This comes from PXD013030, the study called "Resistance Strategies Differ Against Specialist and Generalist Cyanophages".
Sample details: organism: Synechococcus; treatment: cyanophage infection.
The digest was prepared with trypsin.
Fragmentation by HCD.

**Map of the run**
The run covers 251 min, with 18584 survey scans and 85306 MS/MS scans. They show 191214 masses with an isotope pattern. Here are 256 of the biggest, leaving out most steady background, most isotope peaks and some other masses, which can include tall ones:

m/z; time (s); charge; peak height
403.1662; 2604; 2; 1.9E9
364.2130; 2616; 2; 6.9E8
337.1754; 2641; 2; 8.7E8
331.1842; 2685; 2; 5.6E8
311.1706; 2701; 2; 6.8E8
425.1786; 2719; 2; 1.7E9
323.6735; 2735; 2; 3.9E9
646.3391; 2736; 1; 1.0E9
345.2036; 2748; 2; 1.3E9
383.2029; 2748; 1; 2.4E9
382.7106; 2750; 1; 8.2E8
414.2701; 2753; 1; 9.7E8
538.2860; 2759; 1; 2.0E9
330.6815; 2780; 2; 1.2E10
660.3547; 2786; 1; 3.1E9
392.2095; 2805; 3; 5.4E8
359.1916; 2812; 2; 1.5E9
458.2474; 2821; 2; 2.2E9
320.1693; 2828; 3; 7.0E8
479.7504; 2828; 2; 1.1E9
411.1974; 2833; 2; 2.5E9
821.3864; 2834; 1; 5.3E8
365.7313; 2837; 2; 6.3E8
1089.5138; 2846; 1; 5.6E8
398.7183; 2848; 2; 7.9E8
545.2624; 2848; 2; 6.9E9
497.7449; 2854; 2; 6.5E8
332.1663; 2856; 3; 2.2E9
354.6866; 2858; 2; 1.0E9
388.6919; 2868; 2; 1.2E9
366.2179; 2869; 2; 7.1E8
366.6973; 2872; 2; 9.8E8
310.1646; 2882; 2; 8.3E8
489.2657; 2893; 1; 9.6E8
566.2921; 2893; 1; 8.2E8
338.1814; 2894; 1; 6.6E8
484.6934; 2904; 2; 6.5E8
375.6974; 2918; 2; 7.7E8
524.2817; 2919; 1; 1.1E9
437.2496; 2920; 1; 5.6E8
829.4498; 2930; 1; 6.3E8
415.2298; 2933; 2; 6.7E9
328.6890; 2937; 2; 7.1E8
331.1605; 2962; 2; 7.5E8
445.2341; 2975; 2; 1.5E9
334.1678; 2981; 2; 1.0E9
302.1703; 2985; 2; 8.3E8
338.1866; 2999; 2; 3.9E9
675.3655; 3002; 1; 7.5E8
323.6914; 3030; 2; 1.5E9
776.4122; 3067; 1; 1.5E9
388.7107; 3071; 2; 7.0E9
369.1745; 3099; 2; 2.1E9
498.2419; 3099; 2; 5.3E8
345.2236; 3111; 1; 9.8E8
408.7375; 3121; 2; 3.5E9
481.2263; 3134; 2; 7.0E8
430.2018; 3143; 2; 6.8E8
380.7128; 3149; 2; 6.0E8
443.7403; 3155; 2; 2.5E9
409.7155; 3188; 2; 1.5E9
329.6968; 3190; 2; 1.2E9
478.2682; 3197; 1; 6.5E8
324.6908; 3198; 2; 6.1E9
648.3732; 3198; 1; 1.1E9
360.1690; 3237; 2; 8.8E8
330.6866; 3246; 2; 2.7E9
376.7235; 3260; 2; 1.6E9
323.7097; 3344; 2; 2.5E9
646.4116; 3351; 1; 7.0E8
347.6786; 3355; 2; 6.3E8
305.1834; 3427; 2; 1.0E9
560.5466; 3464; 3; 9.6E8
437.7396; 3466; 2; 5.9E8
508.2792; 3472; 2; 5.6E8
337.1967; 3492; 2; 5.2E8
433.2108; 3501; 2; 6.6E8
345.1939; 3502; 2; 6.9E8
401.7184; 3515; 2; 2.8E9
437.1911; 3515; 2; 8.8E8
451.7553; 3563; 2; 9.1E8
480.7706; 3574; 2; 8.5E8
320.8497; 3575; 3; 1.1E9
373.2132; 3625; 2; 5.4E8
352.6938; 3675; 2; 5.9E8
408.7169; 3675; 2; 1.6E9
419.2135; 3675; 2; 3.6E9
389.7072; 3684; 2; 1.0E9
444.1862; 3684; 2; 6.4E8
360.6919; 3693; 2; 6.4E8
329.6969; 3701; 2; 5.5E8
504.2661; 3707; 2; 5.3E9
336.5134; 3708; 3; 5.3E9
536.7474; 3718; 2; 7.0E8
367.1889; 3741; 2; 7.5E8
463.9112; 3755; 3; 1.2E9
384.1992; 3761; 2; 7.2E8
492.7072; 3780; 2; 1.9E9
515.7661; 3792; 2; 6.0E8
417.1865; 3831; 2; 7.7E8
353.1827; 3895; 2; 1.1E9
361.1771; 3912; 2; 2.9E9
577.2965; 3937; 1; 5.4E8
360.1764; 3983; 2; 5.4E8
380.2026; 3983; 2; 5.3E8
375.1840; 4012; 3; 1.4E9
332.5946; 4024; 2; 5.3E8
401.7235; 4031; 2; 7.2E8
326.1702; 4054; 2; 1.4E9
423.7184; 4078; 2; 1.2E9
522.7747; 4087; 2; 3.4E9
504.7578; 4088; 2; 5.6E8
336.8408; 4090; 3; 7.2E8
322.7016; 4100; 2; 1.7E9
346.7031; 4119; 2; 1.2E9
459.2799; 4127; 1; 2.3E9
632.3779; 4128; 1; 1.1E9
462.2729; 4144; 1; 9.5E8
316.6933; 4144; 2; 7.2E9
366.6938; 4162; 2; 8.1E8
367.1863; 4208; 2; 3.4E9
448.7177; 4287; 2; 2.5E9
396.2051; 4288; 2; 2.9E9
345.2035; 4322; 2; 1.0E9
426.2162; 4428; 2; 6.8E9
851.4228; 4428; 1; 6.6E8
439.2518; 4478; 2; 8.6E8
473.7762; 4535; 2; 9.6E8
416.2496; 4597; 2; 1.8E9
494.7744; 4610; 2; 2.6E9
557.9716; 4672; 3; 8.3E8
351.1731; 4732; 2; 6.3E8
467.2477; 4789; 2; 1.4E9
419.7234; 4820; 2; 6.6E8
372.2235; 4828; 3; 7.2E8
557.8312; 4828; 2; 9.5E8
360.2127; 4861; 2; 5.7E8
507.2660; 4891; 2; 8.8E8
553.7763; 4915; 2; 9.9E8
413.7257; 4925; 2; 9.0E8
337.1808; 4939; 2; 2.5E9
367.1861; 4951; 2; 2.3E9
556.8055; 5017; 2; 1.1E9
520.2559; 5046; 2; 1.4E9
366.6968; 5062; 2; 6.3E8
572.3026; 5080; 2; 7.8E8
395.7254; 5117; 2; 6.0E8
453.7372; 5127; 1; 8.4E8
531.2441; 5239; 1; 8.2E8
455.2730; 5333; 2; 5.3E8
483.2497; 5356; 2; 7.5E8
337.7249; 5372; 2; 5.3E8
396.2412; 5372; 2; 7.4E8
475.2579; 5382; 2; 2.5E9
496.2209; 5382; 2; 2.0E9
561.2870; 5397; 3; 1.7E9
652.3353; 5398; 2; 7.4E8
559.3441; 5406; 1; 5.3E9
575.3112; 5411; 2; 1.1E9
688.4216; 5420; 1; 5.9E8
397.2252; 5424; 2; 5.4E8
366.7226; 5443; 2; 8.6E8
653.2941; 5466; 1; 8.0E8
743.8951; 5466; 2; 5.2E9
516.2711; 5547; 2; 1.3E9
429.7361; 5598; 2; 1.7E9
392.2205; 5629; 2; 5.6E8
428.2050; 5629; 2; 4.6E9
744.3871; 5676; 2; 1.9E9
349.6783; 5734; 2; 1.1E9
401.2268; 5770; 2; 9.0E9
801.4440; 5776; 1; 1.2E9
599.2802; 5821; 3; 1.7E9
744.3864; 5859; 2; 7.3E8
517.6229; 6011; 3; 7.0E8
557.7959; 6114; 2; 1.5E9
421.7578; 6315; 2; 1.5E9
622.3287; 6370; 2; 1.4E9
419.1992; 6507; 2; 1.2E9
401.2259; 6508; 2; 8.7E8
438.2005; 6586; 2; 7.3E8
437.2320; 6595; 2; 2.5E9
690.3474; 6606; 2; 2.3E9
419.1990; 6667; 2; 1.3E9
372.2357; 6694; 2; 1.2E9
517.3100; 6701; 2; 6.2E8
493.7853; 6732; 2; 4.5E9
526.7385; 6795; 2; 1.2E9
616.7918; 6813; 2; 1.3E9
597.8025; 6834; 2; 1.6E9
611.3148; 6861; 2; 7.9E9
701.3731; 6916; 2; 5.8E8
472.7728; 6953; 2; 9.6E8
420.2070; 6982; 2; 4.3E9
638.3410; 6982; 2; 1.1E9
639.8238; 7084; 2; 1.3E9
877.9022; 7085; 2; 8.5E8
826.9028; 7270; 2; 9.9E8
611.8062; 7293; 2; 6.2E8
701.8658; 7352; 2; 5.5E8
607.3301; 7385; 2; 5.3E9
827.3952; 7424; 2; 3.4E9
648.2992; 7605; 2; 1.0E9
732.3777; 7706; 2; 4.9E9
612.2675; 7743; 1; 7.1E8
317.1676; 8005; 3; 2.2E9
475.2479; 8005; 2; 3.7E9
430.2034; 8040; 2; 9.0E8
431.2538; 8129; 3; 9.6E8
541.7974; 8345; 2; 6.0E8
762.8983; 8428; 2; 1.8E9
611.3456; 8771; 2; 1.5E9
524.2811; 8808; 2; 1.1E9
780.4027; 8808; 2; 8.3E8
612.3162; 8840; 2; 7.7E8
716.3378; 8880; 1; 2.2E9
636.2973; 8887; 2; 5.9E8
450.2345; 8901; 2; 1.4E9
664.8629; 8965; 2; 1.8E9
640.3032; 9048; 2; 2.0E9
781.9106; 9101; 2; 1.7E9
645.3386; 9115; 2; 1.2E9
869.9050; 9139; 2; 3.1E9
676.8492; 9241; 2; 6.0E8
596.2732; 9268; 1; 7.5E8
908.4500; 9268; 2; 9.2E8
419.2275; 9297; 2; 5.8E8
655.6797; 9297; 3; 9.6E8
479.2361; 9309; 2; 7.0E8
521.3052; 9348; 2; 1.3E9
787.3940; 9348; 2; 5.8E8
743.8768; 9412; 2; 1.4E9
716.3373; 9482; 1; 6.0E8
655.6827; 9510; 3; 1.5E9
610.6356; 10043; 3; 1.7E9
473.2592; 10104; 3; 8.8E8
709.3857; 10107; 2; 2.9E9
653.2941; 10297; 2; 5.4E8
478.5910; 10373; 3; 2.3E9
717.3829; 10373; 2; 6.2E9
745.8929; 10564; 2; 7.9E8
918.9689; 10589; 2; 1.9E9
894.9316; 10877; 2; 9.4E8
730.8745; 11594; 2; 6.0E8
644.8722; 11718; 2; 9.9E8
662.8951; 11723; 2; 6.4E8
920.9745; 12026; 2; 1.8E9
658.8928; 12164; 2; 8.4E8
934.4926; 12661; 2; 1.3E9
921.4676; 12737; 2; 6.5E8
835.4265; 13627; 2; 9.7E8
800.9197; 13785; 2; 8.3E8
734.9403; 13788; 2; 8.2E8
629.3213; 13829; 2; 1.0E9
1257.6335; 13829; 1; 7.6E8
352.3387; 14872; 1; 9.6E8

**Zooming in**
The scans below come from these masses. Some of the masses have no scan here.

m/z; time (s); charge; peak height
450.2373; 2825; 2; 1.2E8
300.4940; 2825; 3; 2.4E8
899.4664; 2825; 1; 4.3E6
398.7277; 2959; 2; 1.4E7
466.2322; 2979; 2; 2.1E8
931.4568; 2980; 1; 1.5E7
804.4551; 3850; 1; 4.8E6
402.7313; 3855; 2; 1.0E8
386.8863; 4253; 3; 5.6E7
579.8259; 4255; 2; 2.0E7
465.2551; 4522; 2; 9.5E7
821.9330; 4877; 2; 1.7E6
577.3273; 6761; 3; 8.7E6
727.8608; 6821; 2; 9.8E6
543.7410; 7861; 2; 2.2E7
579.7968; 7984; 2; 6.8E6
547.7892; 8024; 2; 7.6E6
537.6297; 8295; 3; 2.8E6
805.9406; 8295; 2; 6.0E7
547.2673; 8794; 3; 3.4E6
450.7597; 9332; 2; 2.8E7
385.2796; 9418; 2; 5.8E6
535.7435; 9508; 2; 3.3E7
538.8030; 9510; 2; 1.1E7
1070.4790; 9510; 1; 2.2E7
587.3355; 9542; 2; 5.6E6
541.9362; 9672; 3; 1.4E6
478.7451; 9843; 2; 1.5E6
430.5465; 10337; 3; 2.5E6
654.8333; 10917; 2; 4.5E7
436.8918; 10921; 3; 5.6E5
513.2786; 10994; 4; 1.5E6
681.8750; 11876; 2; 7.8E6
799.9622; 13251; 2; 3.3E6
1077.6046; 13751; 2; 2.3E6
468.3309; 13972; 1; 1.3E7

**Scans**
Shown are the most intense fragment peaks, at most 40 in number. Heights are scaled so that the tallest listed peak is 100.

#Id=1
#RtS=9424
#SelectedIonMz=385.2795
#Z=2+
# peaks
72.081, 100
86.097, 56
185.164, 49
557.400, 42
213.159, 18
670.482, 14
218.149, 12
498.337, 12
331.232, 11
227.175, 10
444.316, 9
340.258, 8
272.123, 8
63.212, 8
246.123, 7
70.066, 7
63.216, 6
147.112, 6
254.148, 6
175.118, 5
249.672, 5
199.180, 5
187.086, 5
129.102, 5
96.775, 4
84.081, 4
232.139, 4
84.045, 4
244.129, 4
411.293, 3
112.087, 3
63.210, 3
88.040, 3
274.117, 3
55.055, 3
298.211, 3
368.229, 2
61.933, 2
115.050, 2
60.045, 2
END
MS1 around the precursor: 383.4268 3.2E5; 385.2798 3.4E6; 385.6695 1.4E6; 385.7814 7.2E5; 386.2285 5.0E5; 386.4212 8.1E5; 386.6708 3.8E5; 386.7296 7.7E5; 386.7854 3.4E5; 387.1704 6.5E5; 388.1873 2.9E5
Fragment assignments: {"imm V": 72.08, "imm L/I": 86.10, "a2": 185.16, "y5": 557.40, "b2": 213.16, "y6": 670.48, "y2": 218.15, "y3": 331.23, "LL internal": 227.18, "y4": 444.32, "LLL internal": 340.26, "y1": 147.11, "LL-CO internal": 199.18, "y1-H2O": 129.10, "imm K-NH3": 84.08, "LLLA internal": 411.29, "LLA internal": 298.21}
Peptide: VLLLLAK [confident]

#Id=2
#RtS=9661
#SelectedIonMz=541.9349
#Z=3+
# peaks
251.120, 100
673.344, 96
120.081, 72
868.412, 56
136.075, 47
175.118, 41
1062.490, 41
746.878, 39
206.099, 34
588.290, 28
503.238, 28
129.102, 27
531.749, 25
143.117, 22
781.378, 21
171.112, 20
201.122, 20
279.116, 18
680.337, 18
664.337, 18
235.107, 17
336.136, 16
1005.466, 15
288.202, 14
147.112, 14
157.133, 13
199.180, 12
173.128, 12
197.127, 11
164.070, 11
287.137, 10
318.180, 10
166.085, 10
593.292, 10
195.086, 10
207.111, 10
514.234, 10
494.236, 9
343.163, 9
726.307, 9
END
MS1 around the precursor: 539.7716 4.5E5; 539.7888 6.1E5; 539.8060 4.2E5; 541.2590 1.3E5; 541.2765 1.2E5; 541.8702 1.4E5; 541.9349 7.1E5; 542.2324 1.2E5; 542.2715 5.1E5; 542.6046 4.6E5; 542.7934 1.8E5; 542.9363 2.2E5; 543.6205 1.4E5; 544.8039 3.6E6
Fragment assignments: none
Peptide: not identified

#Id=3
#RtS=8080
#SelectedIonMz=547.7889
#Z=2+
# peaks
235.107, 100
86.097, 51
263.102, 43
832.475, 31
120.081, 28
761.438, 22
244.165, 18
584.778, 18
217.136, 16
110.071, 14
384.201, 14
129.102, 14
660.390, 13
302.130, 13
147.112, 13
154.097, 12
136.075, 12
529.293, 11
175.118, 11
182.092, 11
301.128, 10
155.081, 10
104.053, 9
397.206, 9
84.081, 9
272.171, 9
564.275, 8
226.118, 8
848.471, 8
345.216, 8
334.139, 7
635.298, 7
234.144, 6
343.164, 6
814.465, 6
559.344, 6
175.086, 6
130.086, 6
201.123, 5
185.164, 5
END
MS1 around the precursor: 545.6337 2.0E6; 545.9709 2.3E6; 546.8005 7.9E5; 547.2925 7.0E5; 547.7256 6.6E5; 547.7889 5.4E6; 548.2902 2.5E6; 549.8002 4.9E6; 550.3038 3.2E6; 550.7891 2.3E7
Fragment assignments: {"a2": 235.11, "imm L/I": 86.10, "b2": 263.10, "y8": 832.48, "imm F": 120.08, "y7": 761.44, "y2": 244.17, "y1-H2O": 129.10, "y6": 660.39, "y1": 147.11, "imm K-NH3": 84.08, "y3": 345.22, "b3": 334.14, "y8-H2O": 814.47, "y5": 559.34, "y1-NH3": 130.09}
Peptide: DFATTLTTPK [confident]

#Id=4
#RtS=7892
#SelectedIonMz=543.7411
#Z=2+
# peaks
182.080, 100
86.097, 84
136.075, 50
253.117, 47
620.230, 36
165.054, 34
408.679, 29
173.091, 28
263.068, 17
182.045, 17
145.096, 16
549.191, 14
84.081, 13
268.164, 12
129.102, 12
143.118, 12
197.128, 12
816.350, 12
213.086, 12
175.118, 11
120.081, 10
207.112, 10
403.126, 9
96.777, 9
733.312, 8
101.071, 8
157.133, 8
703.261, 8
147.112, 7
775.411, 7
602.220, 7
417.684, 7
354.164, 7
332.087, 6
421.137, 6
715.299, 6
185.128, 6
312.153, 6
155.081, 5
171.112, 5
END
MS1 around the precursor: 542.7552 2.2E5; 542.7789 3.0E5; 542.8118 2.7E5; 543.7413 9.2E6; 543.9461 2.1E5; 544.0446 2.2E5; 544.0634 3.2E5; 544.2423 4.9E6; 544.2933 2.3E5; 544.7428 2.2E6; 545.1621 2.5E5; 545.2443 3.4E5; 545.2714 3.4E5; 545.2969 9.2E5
Fragment assignments: {"y1": 182.08, "imm L/I": 86.10, "imm Y": 136.08, "y2": 253.12, "b6": 620.23, "TA internal": 173.09, "b2": 263.07, "TA-CO internal": 145.10, "b5": 549.19, "b8-H2O": 816.35, "b4-H2O": 403.13, "b7": 733.31, "imm Q": 101.07, "AL-CO internal": 157.13, "b6-H2O": 602.22, "y3": 354.16, "b3-H2O": 332.09, "b4": 421.14, "b7-H2O": 715.30, "AL internal": 185.13, "TA-H2O internal": 155.08}
Peptide: DM(+15.99)SAQALTAY [confident]

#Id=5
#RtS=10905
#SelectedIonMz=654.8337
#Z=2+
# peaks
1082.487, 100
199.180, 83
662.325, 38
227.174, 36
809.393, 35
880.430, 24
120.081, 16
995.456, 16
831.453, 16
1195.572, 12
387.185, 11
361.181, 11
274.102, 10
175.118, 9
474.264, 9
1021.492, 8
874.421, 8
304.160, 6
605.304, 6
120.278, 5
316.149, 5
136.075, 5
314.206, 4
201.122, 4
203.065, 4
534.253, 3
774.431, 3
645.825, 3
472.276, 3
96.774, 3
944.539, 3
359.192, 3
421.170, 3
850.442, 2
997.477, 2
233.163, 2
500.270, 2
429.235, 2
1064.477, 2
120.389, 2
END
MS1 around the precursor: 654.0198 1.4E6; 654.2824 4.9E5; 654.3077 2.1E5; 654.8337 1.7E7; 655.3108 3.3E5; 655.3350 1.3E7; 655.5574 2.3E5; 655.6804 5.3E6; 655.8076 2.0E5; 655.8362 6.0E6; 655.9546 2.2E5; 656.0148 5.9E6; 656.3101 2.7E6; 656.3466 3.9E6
Fragment assignments: {"y10": 1082.49, "a2": 199.18, "y6": 662.33, "b2": 227.17, "y7": 809.39, "y8": 880.43, "imm F": 120.08, "y9": 995.46, "y11": 1195.57, "LSDA internal": 387.19, "y3": 361.18, "SDA internal": 274.10, "y1": 175.12, "y4": 474.26, "y2": 304.16, "y5": 605.30, "LSD internal": 316.15, "b3": 314.21, "LS internal": 201.12, "SD internal": 203.07, "p-H2O 2+": 645.83, "a5": 472.28, "SDAF internal": 421.17, "b5": 500.27, "b4": 429.24, "y10-H2O": 1064.48}
Peptide: ILSDAFGMIGER [confident]
Probably mixed in: KAVSADSSGAFIGGGELASLK (3+), giving y8 774.43, y9 831.45, b10 874.42, y10 944.54, b11 1021.49

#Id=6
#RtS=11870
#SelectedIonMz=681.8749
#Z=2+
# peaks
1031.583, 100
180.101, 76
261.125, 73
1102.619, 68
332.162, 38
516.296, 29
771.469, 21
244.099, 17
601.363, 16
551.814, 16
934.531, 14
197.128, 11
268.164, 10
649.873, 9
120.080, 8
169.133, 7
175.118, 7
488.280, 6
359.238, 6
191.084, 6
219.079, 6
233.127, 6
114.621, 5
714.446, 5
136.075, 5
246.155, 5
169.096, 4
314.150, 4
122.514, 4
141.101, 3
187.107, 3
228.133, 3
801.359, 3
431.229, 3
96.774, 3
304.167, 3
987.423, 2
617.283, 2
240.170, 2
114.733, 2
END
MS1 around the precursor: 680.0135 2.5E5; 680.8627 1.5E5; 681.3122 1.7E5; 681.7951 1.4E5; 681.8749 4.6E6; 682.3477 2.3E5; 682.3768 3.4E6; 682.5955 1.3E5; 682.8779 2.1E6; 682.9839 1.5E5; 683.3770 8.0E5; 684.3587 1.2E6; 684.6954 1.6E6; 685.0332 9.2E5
Fragment assignments: none
Peptide: no peptide assigned

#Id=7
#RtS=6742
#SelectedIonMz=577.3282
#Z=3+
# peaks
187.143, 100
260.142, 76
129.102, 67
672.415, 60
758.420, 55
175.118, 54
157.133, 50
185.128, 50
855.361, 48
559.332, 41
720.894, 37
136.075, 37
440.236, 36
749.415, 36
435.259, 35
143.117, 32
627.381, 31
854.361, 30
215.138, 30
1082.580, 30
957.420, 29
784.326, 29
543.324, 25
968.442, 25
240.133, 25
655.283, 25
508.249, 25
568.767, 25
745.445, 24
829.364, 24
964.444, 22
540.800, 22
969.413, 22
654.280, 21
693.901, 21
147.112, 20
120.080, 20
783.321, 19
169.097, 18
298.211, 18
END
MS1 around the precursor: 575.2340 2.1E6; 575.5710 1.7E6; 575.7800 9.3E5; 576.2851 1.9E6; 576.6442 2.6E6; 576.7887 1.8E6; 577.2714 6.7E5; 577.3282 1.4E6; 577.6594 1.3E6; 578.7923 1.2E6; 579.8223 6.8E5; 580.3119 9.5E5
Fragment assignments: {"a2": 187.14, "y1-H2O": 129.10, "y12 2+": 758.42, "y12-H2O 2+": 749.42, "b2": 215.14, "y6": 745.45, "y11 2+": 693.90, "y1": 147.11}
Peptide: TLESK(+57.02)QQIVEELKK [doubtful]

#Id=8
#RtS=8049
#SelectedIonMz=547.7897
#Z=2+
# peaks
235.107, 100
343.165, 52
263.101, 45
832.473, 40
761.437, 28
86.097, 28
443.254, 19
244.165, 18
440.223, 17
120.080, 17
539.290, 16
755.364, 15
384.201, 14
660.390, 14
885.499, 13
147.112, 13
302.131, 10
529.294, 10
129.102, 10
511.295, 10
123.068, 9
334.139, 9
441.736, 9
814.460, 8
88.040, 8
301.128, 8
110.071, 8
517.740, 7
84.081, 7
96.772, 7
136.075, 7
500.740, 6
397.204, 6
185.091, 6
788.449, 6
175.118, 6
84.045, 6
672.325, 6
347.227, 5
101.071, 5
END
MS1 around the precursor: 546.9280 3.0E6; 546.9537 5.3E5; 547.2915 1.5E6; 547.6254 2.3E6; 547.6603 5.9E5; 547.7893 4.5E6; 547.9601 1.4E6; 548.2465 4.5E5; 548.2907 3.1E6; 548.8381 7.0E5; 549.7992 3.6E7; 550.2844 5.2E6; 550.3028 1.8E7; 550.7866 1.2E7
The same precursor as scan 3. Recurring here: scan 3's b2, b3, y1, y2, y6, y7 and y8.
Fragment assignments: {"a2": 235.11, "b2": 263.10, "y8": 832.47, "y7": 761.44, "imm L/I": 86.10, "y2": 244.17, "imm F": 120.08, "y6": 660.39, "y1": 147.11, "y1-H2O": 129.10, "b3": 334.14, "y8-H2O": 814.46, "a1": 88.04, "imm K-NH3": 84.08}
Peptide: DFATTLTTPK [confident]

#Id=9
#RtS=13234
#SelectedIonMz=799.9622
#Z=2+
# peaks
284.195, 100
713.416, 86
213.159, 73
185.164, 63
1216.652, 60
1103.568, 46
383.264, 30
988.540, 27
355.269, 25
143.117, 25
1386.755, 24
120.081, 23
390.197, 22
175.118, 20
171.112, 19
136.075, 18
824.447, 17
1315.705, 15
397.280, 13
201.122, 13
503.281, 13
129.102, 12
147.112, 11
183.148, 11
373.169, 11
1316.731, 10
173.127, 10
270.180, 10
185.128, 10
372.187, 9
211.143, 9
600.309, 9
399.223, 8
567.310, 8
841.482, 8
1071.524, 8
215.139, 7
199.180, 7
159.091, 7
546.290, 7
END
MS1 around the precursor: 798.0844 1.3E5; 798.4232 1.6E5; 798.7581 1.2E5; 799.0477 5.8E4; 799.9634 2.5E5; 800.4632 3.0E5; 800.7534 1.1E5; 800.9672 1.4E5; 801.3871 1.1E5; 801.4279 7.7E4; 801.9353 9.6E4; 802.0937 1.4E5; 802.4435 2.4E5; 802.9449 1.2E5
Fragment assignments: none
Peptide: none found

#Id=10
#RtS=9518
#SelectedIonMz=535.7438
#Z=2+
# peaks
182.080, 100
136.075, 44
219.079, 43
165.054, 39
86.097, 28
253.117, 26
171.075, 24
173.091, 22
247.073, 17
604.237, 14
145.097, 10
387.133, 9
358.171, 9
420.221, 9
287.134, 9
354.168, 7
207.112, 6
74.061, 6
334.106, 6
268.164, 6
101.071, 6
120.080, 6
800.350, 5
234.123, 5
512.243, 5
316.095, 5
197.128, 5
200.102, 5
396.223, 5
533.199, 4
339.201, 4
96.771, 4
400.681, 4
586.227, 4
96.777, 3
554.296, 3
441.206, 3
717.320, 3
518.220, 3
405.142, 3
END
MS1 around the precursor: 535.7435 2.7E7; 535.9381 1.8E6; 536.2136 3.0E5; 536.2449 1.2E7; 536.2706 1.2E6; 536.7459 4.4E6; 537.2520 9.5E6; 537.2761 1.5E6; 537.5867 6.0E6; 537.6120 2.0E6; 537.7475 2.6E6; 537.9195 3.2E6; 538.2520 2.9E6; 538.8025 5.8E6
Compared with scan 4, this peptide measures about 15.99 Da lighter. Shared peaks include that scan's y1, y2 and y3. Shifted by that mass: that scan's b2 to 247.07, b4 to 405.14, b5 to 533.20, b6 to 604.24, b7 to 717.32.
Fragment assignments: {"y1": 182.08, "imm Y": 136.08, "a2": 219.08, "imm L/I": 86.10, "y2": 253.12, "TA internal": 173.09, "b2": 247.07, "b6": 604.24, "TA-CO internal": 145.10, "b4-H2O": 387.13, "SAQA internal": 358.17, "SAQ internal": 287.13, "y3": 354.17, "imm T": 74.06, "b3": 334.11, "imm Q": 101.07, "b8-H2O": 800.35, "b3-H2O": 316.10, "AQ internal": 200.10, "b5": 533.20, "b6-H2O": 586.23, "b7": 717.32, "b4": 405.14}
Peptide: DMSAQALTAY [confident]

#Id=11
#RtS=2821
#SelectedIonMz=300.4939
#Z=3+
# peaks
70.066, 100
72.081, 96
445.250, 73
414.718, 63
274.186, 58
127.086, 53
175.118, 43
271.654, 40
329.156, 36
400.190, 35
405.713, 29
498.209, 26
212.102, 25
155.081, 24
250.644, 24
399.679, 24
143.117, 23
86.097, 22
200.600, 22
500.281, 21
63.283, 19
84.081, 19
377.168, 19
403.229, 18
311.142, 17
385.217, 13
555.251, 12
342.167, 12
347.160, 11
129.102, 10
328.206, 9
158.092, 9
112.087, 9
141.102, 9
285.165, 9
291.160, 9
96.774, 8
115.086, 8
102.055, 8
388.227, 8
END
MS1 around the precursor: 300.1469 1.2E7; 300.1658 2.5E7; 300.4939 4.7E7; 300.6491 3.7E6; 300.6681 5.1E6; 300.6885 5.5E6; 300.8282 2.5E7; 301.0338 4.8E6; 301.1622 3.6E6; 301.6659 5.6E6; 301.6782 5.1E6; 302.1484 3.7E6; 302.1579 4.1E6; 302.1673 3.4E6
Fragment assignments: {"imm P": 70.07, "imm V": 72.08, "y7 2+": 414.72, "y2": 274.19, "y1": 175.12, "GRD internal": 329.16, "b4": 400.19, "y7-H2O 2+": 405.71, "y4 2+": 250.64, "b4 2+": 200.60, "y4": 500.28, "y3": 403.23, "y3-H2O": 385.22, "y1-NH3": 158.09, "imm R-NH3": 112.09, "b3": 285.17, "imm E": 102.06}
Peptide: AGRDPEVR [confident]

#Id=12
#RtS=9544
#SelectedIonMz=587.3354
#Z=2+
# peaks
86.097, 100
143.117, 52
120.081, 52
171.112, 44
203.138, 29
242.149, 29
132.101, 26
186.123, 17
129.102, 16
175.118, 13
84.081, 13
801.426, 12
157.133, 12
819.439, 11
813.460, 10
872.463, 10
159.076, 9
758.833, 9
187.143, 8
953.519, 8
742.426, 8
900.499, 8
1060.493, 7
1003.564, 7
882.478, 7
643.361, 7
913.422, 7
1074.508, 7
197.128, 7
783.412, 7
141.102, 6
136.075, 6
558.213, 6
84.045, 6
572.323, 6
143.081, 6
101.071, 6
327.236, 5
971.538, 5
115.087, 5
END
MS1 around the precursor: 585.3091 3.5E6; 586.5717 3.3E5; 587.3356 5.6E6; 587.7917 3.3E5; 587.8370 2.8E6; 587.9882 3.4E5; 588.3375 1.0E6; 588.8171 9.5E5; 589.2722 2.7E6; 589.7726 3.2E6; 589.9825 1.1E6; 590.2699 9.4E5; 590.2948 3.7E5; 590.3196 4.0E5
Fragment assignments: none
Peptide: not identified

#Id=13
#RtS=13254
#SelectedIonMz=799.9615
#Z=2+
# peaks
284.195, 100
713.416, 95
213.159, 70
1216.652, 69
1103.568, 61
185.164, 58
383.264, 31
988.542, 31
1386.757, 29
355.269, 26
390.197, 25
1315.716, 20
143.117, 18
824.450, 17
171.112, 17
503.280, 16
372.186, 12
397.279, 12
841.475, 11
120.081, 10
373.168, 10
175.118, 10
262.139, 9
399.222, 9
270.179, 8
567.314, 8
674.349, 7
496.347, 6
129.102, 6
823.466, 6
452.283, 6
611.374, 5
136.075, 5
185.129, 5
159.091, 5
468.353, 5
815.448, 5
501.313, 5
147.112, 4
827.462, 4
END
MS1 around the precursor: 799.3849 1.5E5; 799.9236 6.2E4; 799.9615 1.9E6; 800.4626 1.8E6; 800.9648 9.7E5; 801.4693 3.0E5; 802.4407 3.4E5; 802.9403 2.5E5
Fragment assignments: none
Peptide: no confident match

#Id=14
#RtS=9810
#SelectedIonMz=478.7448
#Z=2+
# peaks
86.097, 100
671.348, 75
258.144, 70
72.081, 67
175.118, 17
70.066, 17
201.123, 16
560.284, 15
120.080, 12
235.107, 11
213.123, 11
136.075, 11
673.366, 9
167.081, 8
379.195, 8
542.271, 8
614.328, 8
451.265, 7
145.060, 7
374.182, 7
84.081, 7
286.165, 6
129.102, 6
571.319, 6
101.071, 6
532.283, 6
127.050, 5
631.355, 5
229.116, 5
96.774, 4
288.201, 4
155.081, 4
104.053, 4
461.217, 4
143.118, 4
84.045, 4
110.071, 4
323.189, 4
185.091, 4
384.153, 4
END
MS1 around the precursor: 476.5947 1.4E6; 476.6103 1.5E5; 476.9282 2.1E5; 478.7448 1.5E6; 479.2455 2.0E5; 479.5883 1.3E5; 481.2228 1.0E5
Fragment assignments: none
Peptide: no confident match

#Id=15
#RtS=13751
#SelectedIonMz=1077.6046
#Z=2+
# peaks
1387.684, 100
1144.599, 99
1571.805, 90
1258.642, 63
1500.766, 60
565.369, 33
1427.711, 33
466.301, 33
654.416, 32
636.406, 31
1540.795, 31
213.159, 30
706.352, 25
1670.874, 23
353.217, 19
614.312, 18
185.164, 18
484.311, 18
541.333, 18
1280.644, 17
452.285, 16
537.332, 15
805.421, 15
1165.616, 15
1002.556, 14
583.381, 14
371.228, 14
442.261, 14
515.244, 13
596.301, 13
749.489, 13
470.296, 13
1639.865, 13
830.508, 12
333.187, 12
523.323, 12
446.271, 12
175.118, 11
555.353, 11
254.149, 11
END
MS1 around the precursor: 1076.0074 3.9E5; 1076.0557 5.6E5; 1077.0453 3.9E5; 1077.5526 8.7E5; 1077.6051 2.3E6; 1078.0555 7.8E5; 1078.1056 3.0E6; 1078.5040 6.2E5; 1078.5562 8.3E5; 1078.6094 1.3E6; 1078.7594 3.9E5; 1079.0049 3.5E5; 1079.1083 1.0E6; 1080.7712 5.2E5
Fragment assignments: {"y12": 1387.68, "y10": 1144.60, "y14": 1571.81, "y11": 1258.64, "y13": 1500.77, "b6-H2O": 565.37, "b5-H2O": 466.30, "b7": 654.42, "b7-H2O": 636.41, "b2": 213.16, "y6": 706.35, "y15": 1670.87, "a2": 185.16, "b5": 484.31, "y7": 805.42, "b6": 583.38, "LGTV internal": 371.23, "b8-H2O": 749.49, "y3": 333.19, "y4": 446.27, "y1": 175.12}
Peptide: VILGTVAIENPELVMELASR [fairly confident]

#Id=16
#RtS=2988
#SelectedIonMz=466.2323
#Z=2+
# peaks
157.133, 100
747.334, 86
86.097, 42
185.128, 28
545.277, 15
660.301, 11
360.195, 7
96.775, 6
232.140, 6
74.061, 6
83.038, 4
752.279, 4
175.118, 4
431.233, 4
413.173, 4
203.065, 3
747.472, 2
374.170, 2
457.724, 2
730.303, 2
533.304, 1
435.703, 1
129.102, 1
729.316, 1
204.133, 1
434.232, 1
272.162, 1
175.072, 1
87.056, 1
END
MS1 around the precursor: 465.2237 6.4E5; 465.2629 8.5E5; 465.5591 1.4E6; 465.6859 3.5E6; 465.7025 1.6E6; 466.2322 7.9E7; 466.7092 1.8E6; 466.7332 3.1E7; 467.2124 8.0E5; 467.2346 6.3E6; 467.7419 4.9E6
Fragment assignments: {"a2": 157.13, "y7": 747.33, "imm L/I": 86.10, "b2": 185.13, "y5": 545.28, "y6": 660.30, "y3": 360.20, "y2": 232.14, "y1": 175.12, "y4": 431.23, "SD internal": 203.07, "y7 2+": 374.17, "y7-NH3": 730.30, "b3": 272.16, "SD-CO internal": 175.07, "imm N": 87.06}
Peptide: AISDNAQGR [confident]

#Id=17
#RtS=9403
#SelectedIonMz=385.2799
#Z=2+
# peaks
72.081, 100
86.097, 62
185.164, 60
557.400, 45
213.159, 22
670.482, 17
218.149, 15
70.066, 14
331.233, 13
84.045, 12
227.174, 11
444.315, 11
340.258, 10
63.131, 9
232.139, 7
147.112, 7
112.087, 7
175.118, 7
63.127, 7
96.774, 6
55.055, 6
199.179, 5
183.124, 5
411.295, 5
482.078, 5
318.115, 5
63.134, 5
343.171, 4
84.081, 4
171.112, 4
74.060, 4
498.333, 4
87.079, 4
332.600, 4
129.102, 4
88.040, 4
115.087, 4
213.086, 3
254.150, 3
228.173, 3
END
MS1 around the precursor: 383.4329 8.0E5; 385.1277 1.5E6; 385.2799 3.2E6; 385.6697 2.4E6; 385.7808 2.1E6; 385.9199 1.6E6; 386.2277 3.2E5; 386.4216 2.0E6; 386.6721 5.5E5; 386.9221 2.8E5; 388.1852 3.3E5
Same precursor as scan 1 and at about the same time. The peaks in common include scan 1's b2, y1, y2, y3, y4, y5 and y6.
Fragment assignments: {"imm V": 72.08, "imm L/I": 86.10, "a2": 185.16, "y5": 557.40, "b2": 213.16, "y6": 670.48, "y2": 218.15, "y3": 331.23, "LL internal": 227.17, "y4": 444.32, "LLL internal": 340.26, "y1": 147.11, "LL-CO internal": 199.18, "LLLA internal": 411.30, "imm K-NH3": 84.08, "y1-H2O": 129.10}
Peptide: VLLLLAK [confident]

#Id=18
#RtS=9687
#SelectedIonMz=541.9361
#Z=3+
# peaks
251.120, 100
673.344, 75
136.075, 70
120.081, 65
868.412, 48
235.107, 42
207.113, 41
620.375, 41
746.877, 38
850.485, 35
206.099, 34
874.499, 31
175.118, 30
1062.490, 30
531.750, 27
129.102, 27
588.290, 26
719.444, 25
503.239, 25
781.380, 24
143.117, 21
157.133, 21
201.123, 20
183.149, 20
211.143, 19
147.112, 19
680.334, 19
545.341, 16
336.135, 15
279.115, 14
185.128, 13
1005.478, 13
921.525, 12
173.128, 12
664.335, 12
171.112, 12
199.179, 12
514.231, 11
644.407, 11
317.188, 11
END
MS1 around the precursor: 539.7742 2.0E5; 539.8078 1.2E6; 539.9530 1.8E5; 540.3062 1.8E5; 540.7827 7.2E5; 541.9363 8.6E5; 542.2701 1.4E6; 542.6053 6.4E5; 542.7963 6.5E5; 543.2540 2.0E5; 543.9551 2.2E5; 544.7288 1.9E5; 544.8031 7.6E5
Fragment assignments: none
Peptide: unassigned

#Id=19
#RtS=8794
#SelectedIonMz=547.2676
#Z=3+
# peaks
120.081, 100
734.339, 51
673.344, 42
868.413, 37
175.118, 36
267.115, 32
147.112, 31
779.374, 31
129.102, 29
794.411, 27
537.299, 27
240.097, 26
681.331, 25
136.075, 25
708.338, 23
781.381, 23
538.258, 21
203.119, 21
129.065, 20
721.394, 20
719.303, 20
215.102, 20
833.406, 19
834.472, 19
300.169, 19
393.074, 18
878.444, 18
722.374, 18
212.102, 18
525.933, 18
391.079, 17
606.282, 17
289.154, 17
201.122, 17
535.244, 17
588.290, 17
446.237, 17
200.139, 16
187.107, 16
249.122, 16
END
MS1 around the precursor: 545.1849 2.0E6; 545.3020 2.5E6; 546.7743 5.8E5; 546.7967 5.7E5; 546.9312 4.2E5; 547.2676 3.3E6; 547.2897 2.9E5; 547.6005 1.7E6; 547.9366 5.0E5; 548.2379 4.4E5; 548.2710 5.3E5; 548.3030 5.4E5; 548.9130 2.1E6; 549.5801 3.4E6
Fragment assignments: none
Peptide: no reliable match

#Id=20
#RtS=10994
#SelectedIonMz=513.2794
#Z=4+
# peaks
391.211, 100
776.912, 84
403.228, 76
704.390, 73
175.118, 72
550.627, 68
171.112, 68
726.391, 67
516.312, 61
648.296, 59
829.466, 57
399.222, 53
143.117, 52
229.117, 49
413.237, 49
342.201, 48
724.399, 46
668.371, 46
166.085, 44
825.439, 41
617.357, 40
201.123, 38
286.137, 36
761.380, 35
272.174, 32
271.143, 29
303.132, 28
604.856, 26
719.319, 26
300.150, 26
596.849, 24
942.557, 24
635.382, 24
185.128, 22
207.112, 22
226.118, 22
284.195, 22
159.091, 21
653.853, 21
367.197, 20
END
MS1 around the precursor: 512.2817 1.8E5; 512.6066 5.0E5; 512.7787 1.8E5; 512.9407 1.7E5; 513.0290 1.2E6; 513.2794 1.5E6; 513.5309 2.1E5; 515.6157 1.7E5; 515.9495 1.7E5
Fragment assignments: {"y14 2+": 776.91, "y1": 175.12, "y15 3+": 550.63, "b2": 171.11, "y13 2+": 726.39, "y7": 829.47, "b4": 399.22, "a2": 143.12, "y15 2+": 825.44, "GID internal": 286.14, "y10 2+": 596.85, "y8": 942.56, "y5": 635.38, "b3": 284.20}
Peptide: LGIDPTGSN(+0.98)IHLGHSILFR as its M+2 isotope [fairly confident]

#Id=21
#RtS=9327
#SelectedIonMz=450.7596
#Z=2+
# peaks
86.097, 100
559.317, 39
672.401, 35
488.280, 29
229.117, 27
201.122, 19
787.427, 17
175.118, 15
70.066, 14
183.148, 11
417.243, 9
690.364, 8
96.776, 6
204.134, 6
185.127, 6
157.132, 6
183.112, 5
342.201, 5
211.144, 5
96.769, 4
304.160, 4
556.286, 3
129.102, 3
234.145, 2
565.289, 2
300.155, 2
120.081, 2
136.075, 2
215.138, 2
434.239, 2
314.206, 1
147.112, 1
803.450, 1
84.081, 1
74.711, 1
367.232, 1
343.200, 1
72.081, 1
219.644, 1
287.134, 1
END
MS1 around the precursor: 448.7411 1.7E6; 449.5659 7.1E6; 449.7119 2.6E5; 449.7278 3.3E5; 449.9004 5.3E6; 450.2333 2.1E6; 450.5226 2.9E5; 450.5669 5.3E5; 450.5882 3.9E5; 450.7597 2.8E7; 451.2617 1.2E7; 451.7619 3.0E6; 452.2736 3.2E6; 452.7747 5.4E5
Fragment assignments: {"imm L/I": 86.10, "y5": 559.32, "y6": 672.40, "y4": 488.28, "b2": 229.12, "a2": 201.12, "y7": 787.43, "y1": 175.12, "y3": 417.24, "LA internal": 185.13, "LA-CO internal": 157.13, "b3": 342.20, "y2": 304.16, "DLA internal": 300.16, "a3": 314.21, "y2-NH3": 287.13}
Peptide: LDLAALER [confident]

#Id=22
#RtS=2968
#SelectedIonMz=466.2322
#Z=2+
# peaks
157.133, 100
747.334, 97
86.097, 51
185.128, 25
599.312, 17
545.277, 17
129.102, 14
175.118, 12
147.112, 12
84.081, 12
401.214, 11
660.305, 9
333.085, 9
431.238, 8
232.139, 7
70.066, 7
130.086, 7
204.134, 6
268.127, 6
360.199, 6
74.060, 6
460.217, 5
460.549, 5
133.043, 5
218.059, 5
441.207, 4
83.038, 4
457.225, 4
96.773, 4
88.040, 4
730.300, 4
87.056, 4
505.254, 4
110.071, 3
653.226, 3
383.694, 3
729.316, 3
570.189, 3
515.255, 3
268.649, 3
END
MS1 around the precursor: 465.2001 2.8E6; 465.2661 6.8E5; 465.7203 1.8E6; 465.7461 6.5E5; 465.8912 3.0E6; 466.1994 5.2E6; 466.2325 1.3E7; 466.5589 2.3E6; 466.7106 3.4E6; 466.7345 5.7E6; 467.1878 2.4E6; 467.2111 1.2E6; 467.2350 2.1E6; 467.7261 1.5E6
The same precursor as scan 16 and at about the same time. Shared peaks include scan 16's b2, y1, y2, y3, y4, y5, y6 and y7.
Fragment assignments: {"a2": 157.13, "y7": 747.33, "imm L/I": 86.10, "b2": 185.13, "y5": 545.28, "y1": 175.12, "y6": 660.31, "y4": 431.24, "y2": 232.14, "y3": 360.20, "p-H2O 2+": 457.23, "imm D": 88.04, "y7-NH3": 730.30, "imm N": 87.06, "y7-H2O": 729.32}
Peptide: AISDNAQGR [confident]

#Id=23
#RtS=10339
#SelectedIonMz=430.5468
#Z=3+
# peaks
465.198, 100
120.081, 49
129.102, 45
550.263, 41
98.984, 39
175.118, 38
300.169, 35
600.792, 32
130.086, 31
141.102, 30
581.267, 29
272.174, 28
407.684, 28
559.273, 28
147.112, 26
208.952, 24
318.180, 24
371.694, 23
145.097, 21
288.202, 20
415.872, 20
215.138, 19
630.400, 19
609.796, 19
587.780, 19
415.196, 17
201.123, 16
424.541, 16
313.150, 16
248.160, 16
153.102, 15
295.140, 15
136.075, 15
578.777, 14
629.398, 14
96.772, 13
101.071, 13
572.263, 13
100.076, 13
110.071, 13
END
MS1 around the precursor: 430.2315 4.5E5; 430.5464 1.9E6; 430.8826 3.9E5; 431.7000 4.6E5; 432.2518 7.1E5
Fragment assignments: {"y1-H2O": 129.10, "y9-H2O 2+": 550.26, "y10-H2O 2+": 600.79, "y1-NH3": 130.09, "y9 2+": 559.27, "y1": 147.11, "a2": 145.10, "y10 2+": 609.80, "p-H2O 3+": 424.54, "y2": 248.16, "imm Y": 136.08}
Peptide: ATLVIYDDLTK + a calcium ion in place of two protons (+37.947 Da) (site open) [doubtful]

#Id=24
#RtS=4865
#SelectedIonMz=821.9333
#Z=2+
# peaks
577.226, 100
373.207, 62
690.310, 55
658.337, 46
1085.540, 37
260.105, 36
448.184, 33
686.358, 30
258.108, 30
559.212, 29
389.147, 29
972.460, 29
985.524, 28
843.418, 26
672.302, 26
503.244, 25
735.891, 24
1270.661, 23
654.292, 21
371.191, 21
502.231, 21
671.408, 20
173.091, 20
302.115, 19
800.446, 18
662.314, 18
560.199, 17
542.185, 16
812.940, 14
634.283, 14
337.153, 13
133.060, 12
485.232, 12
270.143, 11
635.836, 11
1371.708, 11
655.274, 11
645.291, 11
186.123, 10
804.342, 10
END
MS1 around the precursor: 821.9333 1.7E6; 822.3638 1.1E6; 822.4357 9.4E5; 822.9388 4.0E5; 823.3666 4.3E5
Fragment assignments: {"b4": 373.21, "y6": 658.34, "y10": 1085.54, "y12 2+": 686.36, "y9": 972.46, "b9": 985.52, "y8": 843.42, "y13 2+": 735.89, "b12": 1270.66, "b6": 671.41, "b2": 173.09, "b7": 800.45, "b12 2+": 635.84, "y12": 1371.71}
Peptide: TAVTK(+57.02)LEGQPSTPEK [leaning]

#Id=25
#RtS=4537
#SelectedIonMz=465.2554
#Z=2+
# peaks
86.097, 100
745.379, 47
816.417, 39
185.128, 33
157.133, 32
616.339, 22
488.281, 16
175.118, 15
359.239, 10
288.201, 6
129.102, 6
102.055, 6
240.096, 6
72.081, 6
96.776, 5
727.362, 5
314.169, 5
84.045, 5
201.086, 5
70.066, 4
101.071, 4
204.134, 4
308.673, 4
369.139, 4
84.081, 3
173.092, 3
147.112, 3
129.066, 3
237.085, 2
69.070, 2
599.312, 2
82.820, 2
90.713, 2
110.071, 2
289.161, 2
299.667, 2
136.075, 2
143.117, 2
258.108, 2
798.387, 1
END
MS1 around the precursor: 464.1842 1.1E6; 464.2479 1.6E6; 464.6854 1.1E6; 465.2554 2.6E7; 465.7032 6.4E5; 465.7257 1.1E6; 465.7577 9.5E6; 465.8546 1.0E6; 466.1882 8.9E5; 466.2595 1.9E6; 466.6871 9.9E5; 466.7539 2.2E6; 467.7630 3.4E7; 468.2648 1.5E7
Fragment assignments: {"imm L/I": 86.10, "y6": 745.38, "y7": 816.42, "b2": 185.13, "a2": 157.13, "y5": 616.34, "y4": 488.28, "y1": 175.12, "y3": 359.24, "y2": 288.20, "imm E": 102.06, "EQ-H2O internal": 240.10, "b3": 314.17, "imm E-H2O": 84.05, "AE internal": 201.09, "imm Q": 101.07, "y5 2+": 308.67, "AE-CO internal": 173.09, "y5-NH3": 599.31, "y5-H2O 2+": 299.67, "EQ internal": 258.11}
Peptide: IAEQEAIR [confident]

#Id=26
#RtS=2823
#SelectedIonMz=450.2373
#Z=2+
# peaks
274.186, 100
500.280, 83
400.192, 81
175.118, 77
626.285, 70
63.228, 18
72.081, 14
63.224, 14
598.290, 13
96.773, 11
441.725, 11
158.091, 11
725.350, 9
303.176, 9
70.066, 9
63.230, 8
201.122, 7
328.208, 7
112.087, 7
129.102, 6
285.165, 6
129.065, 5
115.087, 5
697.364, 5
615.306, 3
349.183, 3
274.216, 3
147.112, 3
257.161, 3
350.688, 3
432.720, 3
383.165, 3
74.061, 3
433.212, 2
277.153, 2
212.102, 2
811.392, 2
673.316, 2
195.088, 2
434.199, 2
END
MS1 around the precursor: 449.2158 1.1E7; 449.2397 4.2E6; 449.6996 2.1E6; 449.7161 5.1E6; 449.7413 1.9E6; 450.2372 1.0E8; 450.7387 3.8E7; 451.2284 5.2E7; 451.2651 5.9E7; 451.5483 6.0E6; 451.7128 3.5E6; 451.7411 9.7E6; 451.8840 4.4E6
The same neutral mass as scan 11, at another charge and at about the same time. Shared peaks include scan 11's b3, b4, y1, y2 and y4.
Fragment assignments: {"y2": 274.19, "y4": 500.28, "b4": 400.19, "y1": 175.12, "b6": 626.29, "imm V": 72.08, "a6": 598.29, "p-NH3 2+": 441.73, "y1-NH3": 158.09, "b7": 725.35, "imm P": 70.07, "imm R-NH3": 112.09, "b3": 285.17, "b2": 129.07, "a7": 697.36, "y5": 615.31, "y2-NH3": 257.16, "b4-NH3": 383.17}
Peptide: AGRDPEVR [confident]

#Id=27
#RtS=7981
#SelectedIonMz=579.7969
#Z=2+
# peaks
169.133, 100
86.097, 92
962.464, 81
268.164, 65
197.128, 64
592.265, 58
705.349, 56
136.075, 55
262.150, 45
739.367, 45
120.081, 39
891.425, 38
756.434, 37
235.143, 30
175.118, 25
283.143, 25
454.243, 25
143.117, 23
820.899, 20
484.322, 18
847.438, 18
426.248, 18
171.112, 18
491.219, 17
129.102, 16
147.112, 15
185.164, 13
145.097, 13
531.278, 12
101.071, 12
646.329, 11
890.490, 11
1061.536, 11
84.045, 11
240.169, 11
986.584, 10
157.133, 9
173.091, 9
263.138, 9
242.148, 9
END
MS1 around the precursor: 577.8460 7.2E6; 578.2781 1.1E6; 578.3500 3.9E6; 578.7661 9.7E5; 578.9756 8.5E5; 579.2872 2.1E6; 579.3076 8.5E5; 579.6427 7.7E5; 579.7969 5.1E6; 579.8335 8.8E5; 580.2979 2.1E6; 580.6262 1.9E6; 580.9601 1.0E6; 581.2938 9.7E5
Fragment assignments: {"a2": 169.13, "imm L/I": 86.10, "y9": 962.46, "b3": 268.16, "b2": 197.13, "y6": 592.27, "y7": 705.35, "y2": 262.15, "y8": 891.43, "y1": 175.12, "b4": 454.24, "VA-CO internal": 143.12, "a4": 426.25, "VA internal": 171.11, "y5": 491.22, "y10": 1061.54, "a3": 240.17}
Peptide: PVAWITGGDSR [confident]

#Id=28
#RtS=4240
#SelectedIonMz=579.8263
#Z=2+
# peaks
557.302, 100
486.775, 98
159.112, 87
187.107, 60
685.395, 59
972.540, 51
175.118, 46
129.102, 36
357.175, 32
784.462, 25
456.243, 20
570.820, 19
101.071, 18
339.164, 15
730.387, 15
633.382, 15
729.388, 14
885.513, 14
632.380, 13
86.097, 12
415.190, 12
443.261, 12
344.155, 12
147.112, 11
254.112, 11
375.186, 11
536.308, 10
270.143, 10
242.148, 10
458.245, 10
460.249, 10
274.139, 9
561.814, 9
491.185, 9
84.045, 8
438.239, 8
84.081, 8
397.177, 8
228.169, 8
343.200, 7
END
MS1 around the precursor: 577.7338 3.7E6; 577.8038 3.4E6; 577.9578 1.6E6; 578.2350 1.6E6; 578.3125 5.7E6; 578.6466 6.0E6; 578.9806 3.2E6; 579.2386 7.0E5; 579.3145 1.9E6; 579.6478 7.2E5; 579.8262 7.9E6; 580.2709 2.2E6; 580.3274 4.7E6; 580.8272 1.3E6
Fragment assignments: {"y5": 557.30, "y9 2+": 486.78, "a2": 159.11, "b2": 187.11, "y6": 685.40, "y9": 972.54, "y1": 175.12, "b4-H2O": 357.18, "y7": 784.46, "b5-H2O": 456.24, "p-H2O 2+": 570.82, "y8": 885.51, "imm L/I": 86.10, "y8 2+": 443.26, "b4": 375.19, "y10 2+": 536.31, "y4": 460.25, "b3": 274.14, "imm K-NH3": 84.08, "VK internal": 228.17, "y6 2+": 343.20}
Peptide: SVSTVKPLGDR [confident]

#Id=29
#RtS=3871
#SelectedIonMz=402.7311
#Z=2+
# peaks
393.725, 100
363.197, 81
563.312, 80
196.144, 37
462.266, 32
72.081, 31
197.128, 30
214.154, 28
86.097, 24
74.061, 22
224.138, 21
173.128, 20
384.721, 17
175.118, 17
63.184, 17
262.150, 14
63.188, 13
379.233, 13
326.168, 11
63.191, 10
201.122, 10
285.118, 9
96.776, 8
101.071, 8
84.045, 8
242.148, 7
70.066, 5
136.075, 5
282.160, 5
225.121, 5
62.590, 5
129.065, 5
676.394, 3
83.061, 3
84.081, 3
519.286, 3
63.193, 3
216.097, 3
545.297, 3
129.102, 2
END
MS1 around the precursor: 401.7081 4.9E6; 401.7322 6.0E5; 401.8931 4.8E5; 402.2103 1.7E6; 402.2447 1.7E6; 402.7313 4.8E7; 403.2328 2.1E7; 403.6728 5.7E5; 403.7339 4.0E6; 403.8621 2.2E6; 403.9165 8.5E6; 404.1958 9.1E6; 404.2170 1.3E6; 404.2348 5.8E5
Fragment assignments: {"p-H2O 2+": 393.73, "y3": 363.20, "y5": 563.31, "y4": 462.27, "imm V": 72.08, "a2": 214.15, "imm L/I": 86.10, "imm T": 74.06, "b2-H2O": 224.14, "TV-CO internal": 173.13, "y1": 175.12, "y2": 262.15, "b3-NH3": 326.17, "TV internal": 201.12, "a1": 101.07, "imm Q-NH3": 84.05, "b2": 242.15, "y5 2+": 282.16, "b2-NH3": 225.12, "y6": 676.39, "y5-H2O": 545.30}
Peptide: QLTVTSR [confident]

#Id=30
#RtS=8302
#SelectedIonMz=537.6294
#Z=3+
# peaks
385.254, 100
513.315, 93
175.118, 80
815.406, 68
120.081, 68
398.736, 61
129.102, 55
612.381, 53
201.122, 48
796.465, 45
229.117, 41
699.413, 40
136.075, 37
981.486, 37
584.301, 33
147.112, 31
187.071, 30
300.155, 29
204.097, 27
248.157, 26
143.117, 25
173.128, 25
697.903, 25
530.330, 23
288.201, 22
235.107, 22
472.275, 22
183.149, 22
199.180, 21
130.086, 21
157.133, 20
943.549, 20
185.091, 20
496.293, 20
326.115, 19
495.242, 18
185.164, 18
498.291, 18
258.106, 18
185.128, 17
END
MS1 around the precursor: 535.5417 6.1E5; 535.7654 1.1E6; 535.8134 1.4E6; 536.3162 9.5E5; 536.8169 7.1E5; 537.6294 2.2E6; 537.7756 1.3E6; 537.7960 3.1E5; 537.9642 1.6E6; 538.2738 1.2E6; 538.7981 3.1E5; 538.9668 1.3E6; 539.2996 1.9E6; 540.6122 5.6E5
Fragment assignments: {"y3": 385.25, "y4": 513.32, "y1": 175.12, "b8": 815.41, "y7 2+": 398.74, "y5": 612.38, "VT internal": 201.12, "y7": 796.47, "y6": 699.41, "b10-H2O": 981.49, "VT-CO internal": 173.13, "y2": 288.20, "a2": 183.15, "PS internal": 185.09, "b5": 498.29}
Peptide: LPTSVTTDPSVQPLR [confident]

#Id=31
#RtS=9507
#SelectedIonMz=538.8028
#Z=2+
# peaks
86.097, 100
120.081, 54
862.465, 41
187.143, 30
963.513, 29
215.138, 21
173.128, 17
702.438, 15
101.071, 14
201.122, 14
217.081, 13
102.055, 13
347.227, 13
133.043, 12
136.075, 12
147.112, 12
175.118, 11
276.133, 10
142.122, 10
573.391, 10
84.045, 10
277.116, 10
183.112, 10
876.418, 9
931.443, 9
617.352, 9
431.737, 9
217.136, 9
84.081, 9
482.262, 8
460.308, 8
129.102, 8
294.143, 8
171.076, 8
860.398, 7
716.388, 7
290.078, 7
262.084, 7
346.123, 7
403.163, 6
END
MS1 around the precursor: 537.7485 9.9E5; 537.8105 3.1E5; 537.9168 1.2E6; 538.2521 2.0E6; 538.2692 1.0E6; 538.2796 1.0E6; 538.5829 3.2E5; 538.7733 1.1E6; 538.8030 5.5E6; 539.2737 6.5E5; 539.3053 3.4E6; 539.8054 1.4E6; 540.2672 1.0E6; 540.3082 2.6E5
Fragment assignments: {"imm L/I": 86.10, "y7": 862.47, "a2": 187.14, "y8": 963.51, "b2": 215.14, "LS-CO internal": 173.13, "y6": 702.44, "LS internal": 201.12, "imm E": 102.06, "y3": 347.23, "imm C(cam)": 133.04, "y1": 147.11, "y5": 573.39, "imm E-H2O": 84.05, "LS-H2O internal": 183.11, "y7 2+": 431.74, "imm K-NH3": 84.08, "y8 2+": 482.26, "y4": 460.31, "y1-H2O": 129.10, "C(+57.02)E internal": 290.08, "TC(+57.02) internal": 262.08, "C(+57.02)EL internal": 403.16}
Peptide: ITC(+57.02)ELLSLK [confident]

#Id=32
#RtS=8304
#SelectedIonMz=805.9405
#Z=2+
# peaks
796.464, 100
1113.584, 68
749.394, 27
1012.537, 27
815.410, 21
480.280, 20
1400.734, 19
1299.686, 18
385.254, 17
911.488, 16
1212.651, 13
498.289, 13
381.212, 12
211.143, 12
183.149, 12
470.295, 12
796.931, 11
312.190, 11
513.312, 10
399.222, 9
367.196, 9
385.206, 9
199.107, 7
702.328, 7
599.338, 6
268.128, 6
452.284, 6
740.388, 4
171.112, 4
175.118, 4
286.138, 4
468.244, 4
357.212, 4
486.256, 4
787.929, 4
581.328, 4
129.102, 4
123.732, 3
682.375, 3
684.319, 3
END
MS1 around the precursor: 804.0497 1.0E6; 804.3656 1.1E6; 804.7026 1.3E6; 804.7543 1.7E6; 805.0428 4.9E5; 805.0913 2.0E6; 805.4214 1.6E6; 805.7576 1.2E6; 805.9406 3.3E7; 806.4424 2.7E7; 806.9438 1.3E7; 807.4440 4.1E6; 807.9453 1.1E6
Same neutral mass as scan 30, at another charge and at about the same time. Recurring here: that scan's b5, b8, y1, y3, y4 and y7.
Fragment assignments: {"y7": 796.46, "y10": 1113.58, "y14 2+": 749.39, "y9": 1012.54, "b8": 815.41, "b5-H2O": 480.28, "y13": 1400.73, "y12": 1299.69, "y3": 385.25, "y8": 911.49, "y11": 1212.65, "b5": 498.29, "b4-H2O": 381.21, "b2": 211.14, "a2": 183.15, "a5": 470.30, "p-H2O 2+": 796.93, "b3": 312.19, "y4": 513.31, "b4": 399.22, "PTSV internal": 385.21, "PT internal": 199.11, "b6": 599.34, "PTS-H2O internal": 268.13, "y14-H2O 2+": 740.39, "PT-CO internal": 171.11, "y1": 175.12, "PTS internal": 286.14, "PTSVT internal": 486.26, "b6-H2O": 581.33, "b7-H2O": 682.38}
Peptide: LPTSVTTDPSVQPLR [confident]

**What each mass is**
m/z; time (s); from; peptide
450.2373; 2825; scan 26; AGRDPEVR
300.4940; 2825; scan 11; AGRDPEVR
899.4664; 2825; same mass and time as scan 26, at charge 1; AGRDPEVR
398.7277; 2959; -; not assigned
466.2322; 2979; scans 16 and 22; AISDNAQGR
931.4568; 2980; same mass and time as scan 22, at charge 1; AISDNAQGR
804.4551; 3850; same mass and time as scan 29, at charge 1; QLTVTSR
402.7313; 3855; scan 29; QLTVTSR
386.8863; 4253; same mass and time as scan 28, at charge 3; SVSTVKPLGDR
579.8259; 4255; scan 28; SVSTVKPLGDR
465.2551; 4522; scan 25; IAEQEAIR
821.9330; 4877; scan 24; TAVTK(+57.02)LEGQPSTPEK (uncertain)
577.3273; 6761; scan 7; TLESK(+57.02)QQIVEELKK (only a guess)
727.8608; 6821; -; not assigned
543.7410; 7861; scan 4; DM(+15.99)SAQALTAY
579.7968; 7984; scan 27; PVAWITGGDSR
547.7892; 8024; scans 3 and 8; DFATTLTTPK
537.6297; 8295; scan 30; LPTSVTTDPSVQPLR
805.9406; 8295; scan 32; LPTSVTTDPSVQPLR
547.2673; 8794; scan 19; not assigned
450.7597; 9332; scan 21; LDLAALER
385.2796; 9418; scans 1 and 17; VLLLLAK
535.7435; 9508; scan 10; DMSAQALTAY
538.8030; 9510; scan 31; ITC(+57.02)ELLSLK
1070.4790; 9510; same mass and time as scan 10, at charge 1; DMSAQALTAY
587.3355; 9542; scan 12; not assigned
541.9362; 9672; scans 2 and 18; not assigned
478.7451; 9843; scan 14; not assigned
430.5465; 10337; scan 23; ATLVIYDDLTK with a calcium ion in place of two protons (+37.947 Da) (unlocalised) (only a guess)
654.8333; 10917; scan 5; ILSDAFGMIGER
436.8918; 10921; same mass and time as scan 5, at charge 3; ILSDAFGMIGER
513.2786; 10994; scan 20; LGIDPTGSN(+0.98)IHLGHSILFR as its M+2 isotope
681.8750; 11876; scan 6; not assigned
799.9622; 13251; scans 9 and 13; not assigned
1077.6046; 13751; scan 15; VILGTVAIENPELVMELASR
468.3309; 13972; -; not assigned